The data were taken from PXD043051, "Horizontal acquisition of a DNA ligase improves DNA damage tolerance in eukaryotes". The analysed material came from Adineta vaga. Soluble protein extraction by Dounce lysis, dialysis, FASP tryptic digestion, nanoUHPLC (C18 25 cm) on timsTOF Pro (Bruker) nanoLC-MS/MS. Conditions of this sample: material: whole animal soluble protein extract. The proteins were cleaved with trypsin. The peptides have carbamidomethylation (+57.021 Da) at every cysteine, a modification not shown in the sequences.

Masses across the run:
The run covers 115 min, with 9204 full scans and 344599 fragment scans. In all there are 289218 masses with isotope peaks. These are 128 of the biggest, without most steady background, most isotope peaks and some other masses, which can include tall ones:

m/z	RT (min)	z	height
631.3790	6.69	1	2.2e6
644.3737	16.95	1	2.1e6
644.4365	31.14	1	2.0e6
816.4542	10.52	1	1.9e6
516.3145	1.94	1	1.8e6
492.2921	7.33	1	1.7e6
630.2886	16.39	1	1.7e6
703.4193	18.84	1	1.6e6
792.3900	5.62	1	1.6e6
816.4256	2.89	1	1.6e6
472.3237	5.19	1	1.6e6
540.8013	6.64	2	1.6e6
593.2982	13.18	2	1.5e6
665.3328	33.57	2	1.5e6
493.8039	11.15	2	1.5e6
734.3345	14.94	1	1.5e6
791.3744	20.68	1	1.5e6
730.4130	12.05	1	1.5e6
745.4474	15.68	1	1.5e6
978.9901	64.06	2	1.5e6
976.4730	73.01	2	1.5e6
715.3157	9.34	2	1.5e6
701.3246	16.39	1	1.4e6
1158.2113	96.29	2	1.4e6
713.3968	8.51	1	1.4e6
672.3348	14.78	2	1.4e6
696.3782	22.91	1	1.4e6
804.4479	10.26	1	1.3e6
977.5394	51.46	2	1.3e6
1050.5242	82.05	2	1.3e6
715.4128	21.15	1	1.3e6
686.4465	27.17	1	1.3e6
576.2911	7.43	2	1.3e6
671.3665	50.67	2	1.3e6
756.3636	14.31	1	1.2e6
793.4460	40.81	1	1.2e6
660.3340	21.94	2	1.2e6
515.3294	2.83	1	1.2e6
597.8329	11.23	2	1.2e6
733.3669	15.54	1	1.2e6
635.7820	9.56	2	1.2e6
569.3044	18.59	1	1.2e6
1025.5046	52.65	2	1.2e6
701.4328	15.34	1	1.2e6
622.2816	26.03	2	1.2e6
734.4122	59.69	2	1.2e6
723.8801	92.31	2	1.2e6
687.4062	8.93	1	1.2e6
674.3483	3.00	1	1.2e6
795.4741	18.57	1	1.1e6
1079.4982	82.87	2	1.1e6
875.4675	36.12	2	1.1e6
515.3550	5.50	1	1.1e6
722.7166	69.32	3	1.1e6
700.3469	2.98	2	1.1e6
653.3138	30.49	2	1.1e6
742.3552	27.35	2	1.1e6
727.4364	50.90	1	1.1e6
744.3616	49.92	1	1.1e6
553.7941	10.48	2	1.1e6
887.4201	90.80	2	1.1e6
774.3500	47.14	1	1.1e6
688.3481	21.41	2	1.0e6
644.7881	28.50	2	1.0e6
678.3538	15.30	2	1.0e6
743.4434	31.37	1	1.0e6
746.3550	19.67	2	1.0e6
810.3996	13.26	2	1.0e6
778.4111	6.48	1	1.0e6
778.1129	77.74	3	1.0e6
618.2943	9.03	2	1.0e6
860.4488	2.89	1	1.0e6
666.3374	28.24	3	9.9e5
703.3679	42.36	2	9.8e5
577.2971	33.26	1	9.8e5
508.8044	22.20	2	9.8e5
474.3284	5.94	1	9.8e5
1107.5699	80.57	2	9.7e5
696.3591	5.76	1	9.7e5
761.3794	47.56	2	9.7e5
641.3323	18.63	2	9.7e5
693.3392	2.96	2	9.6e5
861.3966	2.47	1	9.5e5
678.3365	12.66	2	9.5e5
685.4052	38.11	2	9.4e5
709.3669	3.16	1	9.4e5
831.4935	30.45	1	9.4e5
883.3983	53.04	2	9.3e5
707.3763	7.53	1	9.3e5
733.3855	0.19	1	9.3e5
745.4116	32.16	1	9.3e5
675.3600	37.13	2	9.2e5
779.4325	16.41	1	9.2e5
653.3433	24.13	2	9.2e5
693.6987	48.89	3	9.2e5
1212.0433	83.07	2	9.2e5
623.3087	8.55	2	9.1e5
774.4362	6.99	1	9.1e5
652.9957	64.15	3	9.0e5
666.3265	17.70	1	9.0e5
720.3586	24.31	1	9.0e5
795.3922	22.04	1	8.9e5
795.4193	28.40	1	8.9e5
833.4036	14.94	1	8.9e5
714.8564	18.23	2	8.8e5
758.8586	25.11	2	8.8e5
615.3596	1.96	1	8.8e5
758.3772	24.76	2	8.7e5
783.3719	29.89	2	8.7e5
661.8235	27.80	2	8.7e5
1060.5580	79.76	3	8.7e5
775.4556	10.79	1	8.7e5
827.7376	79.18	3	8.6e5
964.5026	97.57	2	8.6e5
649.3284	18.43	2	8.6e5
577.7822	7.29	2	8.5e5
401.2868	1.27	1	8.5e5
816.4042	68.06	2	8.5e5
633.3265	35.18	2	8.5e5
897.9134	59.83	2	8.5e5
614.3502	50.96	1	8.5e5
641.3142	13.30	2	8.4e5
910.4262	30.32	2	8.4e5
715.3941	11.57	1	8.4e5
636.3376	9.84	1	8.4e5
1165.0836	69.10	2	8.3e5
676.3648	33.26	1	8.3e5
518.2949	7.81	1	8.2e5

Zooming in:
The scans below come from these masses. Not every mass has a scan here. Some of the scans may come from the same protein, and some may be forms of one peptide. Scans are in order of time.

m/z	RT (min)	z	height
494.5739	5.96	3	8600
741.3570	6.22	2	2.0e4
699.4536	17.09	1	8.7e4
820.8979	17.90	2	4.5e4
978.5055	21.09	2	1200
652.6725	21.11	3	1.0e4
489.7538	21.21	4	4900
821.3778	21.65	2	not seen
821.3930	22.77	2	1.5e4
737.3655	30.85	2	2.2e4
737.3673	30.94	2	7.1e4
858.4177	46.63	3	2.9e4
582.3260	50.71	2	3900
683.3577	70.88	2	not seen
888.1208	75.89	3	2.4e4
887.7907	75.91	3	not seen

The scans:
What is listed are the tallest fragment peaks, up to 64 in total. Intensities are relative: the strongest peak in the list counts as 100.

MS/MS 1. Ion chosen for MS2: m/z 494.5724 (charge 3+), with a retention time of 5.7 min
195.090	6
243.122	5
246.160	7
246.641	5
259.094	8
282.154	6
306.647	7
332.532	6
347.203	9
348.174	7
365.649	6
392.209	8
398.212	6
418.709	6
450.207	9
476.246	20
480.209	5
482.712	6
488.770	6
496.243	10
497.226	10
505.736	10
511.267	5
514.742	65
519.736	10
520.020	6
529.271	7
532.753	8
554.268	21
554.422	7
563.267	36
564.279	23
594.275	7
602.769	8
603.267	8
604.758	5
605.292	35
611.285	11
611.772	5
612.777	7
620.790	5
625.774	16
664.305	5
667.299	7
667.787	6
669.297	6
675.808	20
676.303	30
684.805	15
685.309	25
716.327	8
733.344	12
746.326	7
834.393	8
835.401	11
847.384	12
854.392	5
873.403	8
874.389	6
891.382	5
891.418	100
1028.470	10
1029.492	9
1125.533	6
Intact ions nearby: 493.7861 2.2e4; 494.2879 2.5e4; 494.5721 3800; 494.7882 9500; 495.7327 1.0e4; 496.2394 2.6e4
Match: no confident match

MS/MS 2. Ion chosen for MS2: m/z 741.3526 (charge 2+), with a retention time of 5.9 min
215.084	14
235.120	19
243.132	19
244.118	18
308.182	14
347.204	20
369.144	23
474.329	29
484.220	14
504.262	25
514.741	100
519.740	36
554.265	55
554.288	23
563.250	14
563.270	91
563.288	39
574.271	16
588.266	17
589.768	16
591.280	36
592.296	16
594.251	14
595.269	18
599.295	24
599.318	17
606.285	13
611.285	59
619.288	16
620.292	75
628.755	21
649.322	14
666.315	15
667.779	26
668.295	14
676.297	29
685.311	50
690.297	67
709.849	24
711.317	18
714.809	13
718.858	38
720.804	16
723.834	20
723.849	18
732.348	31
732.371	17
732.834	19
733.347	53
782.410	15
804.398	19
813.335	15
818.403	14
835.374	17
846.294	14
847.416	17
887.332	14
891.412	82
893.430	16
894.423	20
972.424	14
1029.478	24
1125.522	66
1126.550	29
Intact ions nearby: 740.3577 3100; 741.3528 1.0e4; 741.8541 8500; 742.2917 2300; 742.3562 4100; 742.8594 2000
Match: LENPHGSQE(me)ETAR (confidence 15%); alternatively LENPHGSQEE(me)TAR (confidence 15%)
Too few site-determining ions to place the modification firmly.
Protein: Ig-like domain-containing protein (EDS130_LOCUS40038, A0A815Q749, Adineta ricciae), if the peptide is right
Peaks accounted for (first sequence): 347.204: y3; 891.412: y8; 514.741: y9²⁺; 1125.522: y10; 563.270: y10²⁺; 620.292: y11²⁺; 243.132: b2; 591.280: b5; 554.265: y10-H2O²⁺; 611.285: y11-H2O²⁺; 676.297: y12-NH3²⁺; 574.271: b5-NH3; 563.288: a5; 732.348: prec-H2O²⁺; 732.834: prec-NH3²⁺

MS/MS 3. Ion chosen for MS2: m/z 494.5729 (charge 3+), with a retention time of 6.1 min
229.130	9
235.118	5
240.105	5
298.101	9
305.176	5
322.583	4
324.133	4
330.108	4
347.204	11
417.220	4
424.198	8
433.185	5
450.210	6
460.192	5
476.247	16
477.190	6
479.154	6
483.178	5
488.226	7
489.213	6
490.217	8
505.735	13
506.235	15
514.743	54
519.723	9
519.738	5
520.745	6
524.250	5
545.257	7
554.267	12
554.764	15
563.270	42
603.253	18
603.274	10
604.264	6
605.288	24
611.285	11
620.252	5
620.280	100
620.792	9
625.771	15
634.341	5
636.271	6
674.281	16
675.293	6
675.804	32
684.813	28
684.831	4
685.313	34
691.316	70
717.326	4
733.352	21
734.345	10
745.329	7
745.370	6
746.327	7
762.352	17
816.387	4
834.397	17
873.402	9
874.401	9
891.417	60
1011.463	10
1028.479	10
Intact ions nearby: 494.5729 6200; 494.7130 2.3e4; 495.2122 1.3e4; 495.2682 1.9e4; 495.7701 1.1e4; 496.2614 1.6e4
Match: unassigned

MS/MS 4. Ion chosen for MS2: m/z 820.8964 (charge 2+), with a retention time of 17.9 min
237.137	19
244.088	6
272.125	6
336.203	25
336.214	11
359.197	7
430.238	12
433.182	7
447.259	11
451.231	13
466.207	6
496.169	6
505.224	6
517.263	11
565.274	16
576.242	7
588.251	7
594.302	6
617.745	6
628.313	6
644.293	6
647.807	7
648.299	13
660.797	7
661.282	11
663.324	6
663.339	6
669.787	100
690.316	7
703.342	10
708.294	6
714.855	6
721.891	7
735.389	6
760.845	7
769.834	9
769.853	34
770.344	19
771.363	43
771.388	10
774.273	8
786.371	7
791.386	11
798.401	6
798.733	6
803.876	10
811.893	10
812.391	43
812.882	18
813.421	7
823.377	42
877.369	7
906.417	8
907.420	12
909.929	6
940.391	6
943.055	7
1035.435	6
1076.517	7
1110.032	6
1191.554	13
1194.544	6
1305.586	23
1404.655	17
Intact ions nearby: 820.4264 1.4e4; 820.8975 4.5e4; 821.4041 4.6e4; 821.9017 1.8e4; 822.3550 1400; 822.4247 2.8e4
Match: VHVDNGIDQTDQTAK (confidence 99%)
Protein: Ig-like domain-containing protein (EDS130_LOCUS40038, A0A815Q749, Adineta ricciae)
Peaks accounted for: 447.259: y4; 663.324: y6; 791.386: y7; 906.417: y8; 1076.517: y10; 1305.586: y12; 1404.655: y13; 771.363: y14²⁺; 237.137: b2; 336.203: b3; 451.231: b4; 565.274: b5; 735.389: b7; 1194.544: b11; 644.293: y12-H2O²⁺; 811.893: prec-H2O²⁺; 812.391: prec-NH3²⁺; 466.207: int HVDN

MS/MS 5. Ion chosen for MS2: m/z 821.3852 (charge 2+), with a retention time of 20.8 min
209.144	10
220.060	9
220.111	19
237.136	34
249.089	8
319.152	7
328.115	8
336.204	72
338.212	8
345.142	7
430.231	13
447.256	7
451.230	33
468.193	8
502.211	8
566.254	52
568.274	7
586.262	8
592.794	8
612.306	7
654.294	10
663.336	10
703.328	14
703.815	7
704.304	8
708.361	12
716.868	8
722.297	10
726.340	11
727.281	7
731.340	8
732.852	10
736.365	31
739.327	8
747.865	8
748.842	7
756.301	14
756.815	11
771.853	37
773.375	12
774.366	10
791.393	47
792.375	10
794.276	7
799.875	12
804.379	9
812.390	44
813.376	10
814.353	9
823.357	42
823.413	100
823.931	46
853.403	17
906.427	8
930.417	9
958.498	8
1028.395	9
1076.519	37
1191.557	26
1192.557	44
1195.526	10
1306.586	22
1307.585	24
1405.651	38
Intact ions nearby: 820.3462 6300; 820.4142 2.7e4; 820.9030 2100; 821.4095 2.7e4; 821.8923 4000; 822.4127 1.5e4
Against scan 4, this peptide measures about 0.98 Da heavier. Shared peaks include that scan's b2, b3, b4, y4, y6, y7, y8 and y10. Moved by the same mass: scan 4's b5 to 566.254, b7 to 736.365, b11 to 1195.526, y12 to 1306.586, y13 to 1405.651.
Match: VHVDN(deam)GIDQTDQTAK (confidence 99%)
Protein: Ig-like domain-containing protein (EDS130_LOCUS40038, A0A815Q749, Adineta ricciae)
Peaks accounted for: 447.256: y4; 663.336: y6; 791.393: y7; 906.427: y8; 1076.519: y10; 1191.557: y11; 1306.586: y12; 1405.651: y13; 703.328: y13²⁺; 771.853: y14²⁺; 237.136: b2; 336.204: b3; 451.230: b4; 566.254: b5; 736.365: b7; 1195.526: b11; 430.231: y4-NH3; 773.375: y7-H2O; 774.366: y7-NH3; 703.815: b13-H2O²⁺; 704.304: b13-NH3²⁺; 739.327: b14-H2O²⁺; 209.144: a2; 812.390: prec-H2O²⁺; 345.142: int DQT; 1307.585: y12+i

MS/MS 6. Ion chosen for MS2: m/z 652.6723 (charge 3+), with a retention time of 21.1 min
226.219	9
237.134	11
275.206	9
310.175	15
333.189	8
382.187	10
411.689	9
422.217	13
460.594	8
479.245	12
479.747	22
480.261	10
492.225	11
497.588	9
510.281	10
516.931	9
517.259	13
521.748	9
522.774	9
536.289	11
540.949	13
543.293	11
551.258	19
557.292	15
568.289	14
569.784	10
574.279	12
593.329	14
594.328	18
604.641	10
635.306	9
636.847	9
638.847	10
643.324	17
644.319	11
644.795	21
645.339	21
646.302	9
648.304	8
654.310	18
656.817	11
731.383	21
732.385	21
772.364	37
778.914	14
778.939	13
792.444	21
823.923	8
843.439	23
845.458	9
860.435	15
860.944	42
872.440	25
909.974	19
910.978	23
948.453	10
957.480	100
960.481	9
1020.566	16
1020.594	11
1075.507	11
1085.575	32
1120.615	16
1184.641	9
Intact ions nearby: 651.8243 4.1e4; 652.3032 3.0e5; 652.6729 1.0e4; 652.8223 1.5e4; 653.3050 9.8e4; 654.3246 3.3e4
Match: HVYSVGEVKPEHQGVYK (confidence 99%)
Protein: Ig-like domain-containing protein (EDS130_LOCUS40038, A0A815Q749, Adineta ricciae)
Peaks accounted for: 310.175: y2; 594.328: y5; 731.383: y6; 860.435: y7; 957.480: y8; 479.245: y8²⁺; 1085.575: y9; 543.293: y9²⁺; 1184.641: y10; 778.914: y14²⁺; 909.974: y16²⁺; 237.134: b2; 643.324: b6; 772.364: b7; 823.923: b15²⁺; 382.187: b3-H2O; 568.289: b5-H2O; 422.217: int HQGV; 492.225: int PEHQ

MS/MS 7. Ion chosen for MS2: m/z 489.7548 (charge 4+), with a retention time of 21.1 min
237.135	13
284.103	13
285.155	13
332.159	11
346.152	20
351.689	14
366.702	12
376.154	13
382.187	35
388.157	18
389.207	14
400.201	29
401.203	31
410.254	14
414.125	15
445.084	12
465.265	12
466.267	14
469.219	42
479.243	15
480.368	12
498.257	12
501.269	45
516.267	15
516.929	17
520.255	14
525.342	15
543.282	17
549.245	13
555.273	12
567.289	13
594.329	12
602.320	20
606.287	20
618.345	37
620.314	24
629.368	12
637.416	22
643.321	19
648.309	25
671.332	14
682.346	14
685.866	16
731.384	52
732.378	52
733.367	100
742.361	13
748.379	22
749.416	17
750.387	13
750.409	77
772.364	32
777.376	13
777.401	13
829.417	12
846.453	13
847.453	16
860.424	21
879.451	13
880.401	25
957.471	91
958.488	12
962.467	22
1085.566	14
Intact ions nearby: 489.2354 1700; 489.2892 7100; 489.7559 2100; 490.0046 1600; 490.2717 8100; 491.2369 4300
Same neutral mass as scan 6, in a different charge state and at about the same time. Recurring here: scan 6's b7, y5, y6, y7, y8, y8²⁺, y9 and y9²⁺.
Match: HVYSVGEVKPEHQGVYK (confidence 99%)
Protein: Ig-like domain-containing protein (EDS130_LOCUS40038, A0A815Q749, Adineta ricciae)
Peaks accounted for: 466.267: y4; 594.329: y5; 731.384: y6; 860.424: y7; 957.471: y8; 479.243: y8²⁺; 1085.566: y9; 543.282: y9²⁺; 685.866: y12²⁺; 237.135: b2; 400.201: b3; 643.321: b6; 772.364: b7; 382.187: b3-H2O; 469.219: b4-H2O; 285.155: int QGV; 549.245: int PEHQG; 648.309: int PEHQGV

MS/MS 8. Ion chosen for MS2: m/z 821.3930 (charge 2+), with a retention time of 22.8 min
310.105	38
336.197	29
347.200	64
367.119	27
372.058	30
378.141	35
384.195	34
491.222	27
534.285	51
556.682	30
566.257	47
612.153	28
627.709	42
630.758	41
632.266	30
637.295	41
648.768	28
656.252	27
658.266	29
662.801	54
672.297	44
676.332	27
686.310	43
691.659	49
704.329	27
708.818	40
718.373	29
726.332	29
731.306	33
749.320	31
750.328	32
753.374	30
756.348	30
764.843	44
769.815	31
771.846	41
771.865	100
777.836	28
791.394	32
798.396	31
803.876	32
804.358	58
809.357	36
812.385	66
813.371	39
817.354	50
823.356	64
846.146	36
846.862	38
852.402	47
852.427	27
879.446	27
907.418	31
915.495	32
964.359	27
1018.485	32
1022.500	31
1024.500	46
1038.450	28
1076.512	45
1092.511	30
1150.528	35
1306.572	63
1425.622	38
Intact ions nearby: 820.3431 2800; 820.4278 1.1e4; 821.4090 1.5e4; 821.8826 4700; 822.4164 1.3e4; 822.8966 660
Match: no confident match

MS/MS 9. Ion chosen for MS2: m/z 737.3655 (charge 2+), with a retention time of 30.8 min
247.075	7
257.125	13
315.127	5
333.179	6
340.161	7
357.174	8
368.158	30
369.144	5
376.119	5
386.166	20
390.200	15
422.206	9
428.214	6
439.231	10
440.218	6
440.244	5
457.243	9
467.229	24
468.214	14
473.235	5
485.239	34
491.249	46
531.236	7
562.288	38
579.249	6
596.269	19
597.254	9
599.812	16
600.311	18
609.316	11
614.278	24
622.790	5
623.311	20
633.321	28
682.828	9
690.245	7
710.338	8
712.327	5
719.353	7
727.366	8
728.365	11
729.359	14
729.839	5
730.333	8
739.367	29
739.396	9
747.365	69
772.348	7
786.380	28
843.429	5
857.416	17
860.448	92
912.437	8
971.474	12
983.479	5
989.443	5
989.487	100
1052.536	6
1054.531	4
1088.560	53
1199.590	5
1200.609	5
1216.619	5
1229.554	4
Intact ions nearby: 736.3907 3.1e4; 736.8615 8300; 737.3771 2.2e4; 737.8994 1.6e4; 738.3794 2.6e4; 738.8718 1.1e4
Match: no peptide assigned

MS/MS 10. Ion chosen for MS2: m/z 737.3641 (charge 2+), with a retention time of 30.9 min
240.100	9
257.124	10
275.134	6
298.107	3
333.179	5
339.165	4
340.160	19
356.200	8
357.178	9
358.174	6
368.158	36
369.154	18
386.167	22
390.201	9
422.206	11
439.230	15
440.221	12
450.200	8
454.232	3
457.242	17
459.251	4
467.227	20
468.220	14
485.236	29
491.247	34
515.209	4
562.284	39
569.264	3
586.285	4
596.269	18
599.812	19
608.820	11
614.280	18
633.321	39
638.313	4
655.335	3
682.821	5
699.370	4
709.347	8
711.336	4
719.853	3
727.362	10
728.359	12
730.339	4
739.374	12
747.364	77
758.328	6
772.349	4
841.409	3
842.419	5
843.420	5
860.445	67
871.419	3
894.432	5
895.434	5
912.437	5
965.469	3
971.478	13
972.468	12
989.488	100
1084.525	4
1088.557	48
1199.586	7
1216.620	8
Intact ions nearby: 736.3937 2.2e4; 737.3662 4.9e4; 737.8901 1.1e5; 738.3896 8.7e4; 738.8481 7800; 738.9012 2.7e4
Match: no peptide assigned

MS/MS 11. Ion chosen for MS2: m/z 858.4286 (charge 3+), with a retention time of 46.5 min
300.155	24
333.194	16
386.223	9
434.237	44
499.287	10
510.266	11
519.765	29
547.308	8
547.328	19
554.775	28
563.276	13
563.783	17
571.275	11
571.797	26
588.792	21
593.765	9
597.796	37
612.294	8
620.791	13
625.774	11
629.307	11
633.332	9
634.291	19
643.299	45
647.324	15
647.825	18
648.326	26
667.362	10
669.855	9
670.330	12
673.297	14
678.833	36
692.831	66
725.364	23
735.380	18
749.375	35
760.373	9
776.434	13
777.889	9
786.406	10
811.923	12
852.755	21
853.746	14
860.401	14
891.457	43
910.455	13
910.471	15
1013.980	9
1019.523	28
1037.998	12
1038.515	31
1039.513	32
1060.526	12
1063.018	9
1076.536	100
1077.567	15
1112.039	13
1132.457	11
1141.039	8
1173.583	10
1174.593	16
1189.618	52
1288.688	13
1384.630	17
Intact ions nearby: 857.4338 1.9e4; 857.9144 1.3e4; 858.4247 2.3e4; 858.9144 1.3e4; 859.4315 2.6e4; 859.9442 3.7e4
Match: no peptide assigned

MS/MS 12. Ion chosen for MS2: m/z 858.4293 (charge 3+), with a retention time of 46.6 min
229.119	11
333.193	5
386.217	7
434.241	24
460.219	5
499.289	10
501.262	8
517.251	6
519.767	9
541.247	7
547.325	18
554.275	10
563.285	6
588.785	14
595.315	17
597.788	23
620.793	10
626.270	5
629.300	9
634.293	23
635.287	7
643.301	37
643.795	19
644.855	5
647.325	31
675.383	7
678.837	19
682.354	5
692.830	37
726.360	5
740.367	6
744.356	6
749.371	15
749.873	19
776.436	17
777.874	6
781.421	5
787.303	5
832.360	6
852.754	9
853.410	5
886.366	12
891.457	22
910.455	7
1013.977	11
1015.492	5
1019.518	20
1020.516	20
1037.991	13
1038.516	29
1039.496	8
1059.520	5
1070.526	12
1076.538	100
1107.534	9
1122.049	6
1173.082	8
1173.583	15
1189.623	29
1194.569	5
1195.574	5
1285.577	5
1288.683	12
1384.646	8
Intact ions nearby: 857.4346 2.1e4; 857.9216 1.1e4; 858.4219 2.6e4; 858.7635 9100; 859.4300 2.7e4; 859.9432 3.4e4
Match: unassigned

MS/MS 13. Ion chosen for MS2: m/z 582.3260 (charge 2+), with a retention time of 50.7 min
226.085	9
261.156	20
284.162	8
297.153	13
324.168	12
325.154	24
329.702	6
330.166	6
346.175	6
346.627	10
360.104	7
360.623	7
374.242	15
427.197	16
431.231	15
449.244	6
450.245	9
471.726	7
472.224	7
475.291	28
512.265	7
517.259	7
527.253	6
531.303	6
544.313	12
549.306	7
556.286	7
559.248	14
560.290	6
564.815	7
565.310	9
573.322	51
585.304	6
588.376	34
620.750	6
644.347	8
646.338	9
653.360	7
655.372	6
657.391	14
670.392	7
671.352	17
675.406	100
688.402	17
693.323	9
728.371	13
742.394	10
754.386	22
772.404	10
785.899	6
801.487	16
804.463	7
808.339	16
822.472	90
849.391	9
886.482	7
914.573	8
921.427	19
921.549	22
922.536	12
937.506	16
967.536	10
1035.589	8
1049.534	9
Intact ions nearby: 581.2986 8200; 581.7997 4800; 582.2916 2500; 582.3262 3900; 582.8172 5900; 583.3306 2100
Match: QNVFSLTINK (confidence 99%)
Protein: Ig-like domain-containing protein (EDS130_LOCUS40038, A0A815Q749, Adineta ricciae)
Peaks accounted for: 261.156: y2; 374.242: y3; 475.291: y4; 588.376: y5; 675.406: y6; 822.472: y7; 921.549: y8; 1035.589: y9; 657.391: y6-H2O; 804.463: y7-H2O; 226.085: b2-NH3; 324.168: b3-H2O; 325.154: b3-NH3; 472.224: b4-NH3; 559.248: b5-NH3; 671.352: b6-H2O; 772.404: b7-H2O; 886.482: b8-NH3; 573.322: prec-H2O²⁺; 449.244: int FSLT

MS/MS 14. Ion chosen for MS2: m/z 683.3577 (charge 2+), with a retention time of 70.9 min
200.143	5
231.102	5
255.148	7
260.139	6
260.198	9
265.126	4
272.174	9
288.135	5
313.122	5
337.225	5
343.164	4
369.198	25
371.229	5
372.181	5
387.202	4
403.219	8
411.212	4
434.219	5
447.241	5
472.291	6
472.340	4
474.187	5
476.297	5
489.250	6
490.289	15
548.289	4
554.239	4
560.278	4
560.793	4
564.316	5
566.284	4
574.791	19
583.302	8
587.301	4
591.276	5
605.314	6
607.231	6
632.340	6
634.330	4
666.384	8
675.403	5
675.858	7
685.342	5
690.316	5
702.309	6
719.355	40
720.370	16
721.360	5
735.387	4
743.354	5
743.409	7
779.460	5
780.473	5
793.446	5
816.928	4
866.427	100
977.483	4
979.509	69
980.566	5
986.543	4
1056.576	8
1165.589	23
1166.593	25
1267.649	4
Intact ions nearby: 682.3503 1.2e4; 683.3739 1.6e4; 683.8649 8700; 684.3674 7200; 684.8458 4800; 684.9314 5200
Match: VTWFLNDTELK (confidence 90%)
Protein: Ig-like domain-containing protein (EDS130_LOCUS40038, A0A815Q749, Adineta ricciae)
Peaks accounted for: 260.198: y2; 490.289: y4; 605.314: y5; 719.355: y6; 979.509: y8; 1165.589: y9; 583.302: y9²⁺; 387.202: b3; 977.483: b8; 371.229: y3-H2O; 587.301: y5-H2O; 574.791: y9-NH3²⁺; 343.164: int LND; 447.241: int WFL; 548.289: int TWFL; 1166.593: y9+i

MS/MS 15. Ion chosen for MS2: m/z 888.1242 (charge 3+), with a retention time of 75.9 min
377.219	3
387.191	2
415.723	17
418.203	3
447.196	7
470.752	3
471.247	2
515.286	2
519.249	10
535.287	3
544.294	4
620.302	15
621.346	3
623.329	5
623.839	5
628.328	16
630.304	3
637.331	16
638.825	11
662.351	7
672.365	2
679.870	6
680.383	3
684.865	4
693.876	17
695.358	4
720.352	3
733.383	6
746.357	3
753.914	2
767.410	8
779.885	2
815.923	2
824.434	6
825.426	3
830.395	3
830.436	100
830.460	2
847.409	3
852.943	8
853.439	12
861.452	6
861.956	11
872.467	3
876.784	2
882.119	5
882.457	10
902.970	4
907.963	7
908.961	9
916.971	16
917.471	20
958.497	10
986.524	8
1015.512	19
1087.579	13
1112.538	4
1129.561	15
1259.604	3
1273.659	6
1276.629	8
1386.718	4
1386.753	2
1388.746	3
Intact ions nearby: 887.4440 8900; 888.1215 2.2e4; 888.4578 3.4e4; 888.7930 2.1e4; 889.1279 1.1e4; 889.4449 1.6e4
Match: FSGIEKPQVTWLFNGQPLEANER with an M+2 precursor (confidence 90%)
Protein: Ig-like domain-containing protein (EDS130_LOCUS40038, A0A815Q749, Adineta ricciae)
Peaks accounted for: 418.203: y3; 662.351: b6; 986.524: b9; 1087.579: b10; 544.294: b10²⁺; 1273.659: b11; 637.331: b11²⁺; 1386.753: b12; 693.876: b12²⁺; 767.410: b13²⁺; 824.434: b14²⁺; 852.943: b15²⁺; 916.971: b16²⁺; 535.287: b10-H2O²⁺; 628.328: b11-H2O²⁺; 684.865: b12-H2O²⁺; 815.923: b14-NH3²⁺; 907.963: b16-H2O²⁺; 387.191: int SGIE; 447.196: int FNGQ; 853.439: b15²⁺+i; 917.471: b16²⁺+i

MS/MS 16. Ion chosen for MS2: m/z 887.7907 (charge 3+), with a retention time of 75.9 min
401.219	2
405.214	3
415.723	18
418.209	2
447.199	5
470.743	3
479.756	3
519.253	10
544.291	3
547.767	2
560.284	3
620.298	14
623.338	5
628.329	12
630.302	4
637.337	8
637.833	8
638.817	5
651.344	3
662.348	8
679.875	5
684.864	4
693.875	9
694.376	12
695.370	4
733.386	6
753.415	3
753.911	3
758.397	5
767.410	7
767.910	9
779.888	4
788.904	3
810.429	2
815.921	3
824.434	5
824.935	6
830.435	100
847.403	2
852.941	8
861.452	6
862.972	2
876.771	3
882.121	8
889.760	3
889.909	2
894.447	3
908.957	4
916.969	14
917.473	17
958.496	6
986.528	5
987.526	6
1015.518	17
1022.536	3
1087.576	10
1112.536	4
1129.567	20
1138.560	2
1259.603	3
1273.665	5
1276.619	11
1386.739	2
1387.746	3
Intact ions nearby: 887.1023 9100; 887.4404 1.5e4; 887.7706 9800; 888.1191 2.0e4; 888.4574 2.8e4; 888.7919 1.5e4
Match: FSGIEKPQVTWLFNGQPLEANER with an M+1 precursor (confidence 98%)
Protein: Ig-like domain-containing protein (EDS130_LOCUS40038, A0A815Q749, Adineta ricciae)
Peaks accounted for: 418.209: y3; 405.214: b4; 662.348: b6; 986.528: b9; 1087.576: b10; 544.291: b10²⁺; 1273.665: b11; 637.337: b11²⁺; 1386.739: b12; 693.875: b12²⁺; 767.410: b13²⁺; 824.434: b14²⁺; 852.941: b15²⁺; 916.969: b16²⁺; 628.329: b11-H2O²⁺; 684.864: b12-H2O²⁺; 758.397: b13-H2O²⁺; 815.921: b14-NH3²⁺; 401.219: int TWL; 447.199: int FNGQ; 637.833: b11²⁺+i; 694.376: b12²⁺+i; 767.910: b13²⁺+i; 824.935: b14²⁺+i; 917.473: b16²⁺+i; 987.526: b9+i; 1387.746: b12+i

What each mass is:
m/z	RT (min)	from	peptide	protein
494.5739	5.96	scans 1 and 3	no label	-
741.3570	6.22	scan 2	LENPHGSQE(me)ETAR (only a guess)	Ig-like domain-containing protein (A0A815Q749), if the peptide is right
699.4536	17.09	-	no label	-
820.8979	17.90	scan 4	VHVDNGIDQTDQTAK	Ig-like domain-containing protein (A0A815Q749)
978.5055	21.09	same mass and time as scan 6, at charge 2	HVYSVGEVKPEHQGVYK	Ig-like domain-containing protein (A0A815Q749)
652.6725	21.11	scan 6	HVYSVGEVKPEHQGVYK	Ig-like domain-containing protein (A0A815Q749)
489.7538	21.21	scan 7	HVYSVGEVKPEHQGVYK	Ig-like domain-containing protein (A0A815Q749)
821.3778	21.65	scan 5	VHVDN(deam)GIDQTDQTAK	Ig-like domain-containing protein (A0A815Q749)
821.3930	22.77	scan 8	no label	-
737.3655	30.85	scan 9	no label	-
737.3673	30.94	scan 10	no label	-
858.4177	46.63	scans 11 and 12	no label	-
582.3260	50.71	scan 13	QNVFSLTINK	Ig-like domain-containing protein (A0A815Q749)
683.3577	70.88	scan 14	VTWFLNDTELK	Ig-like domain-containing protein (A0A815Q749)
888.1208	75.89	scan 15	FSGIEKPQVTWLFNGQPLEANER with an M+2 precursor	Ig-like domain-containing protein (A0A815Q749)
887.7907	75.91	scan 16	FSGIEKPQVTWLFNGQPLEANER with an M+1 precursor	Ig-like domain-containing protein (A0A815Q749)

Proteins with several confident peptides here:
- Scans 4, 5, 6, 7, 13, 14, 15 and 16: 5 peptides of Ig-like domain-containing protein (EDS130_LOCUS40038, A0A815Q749, Adineta ricciae). These scans cover residues 12546-12562, 12615-12625, 12636-12645, 12656-12670 and 12702-12724 of its 18656 residues. Scan 2 may belong here too.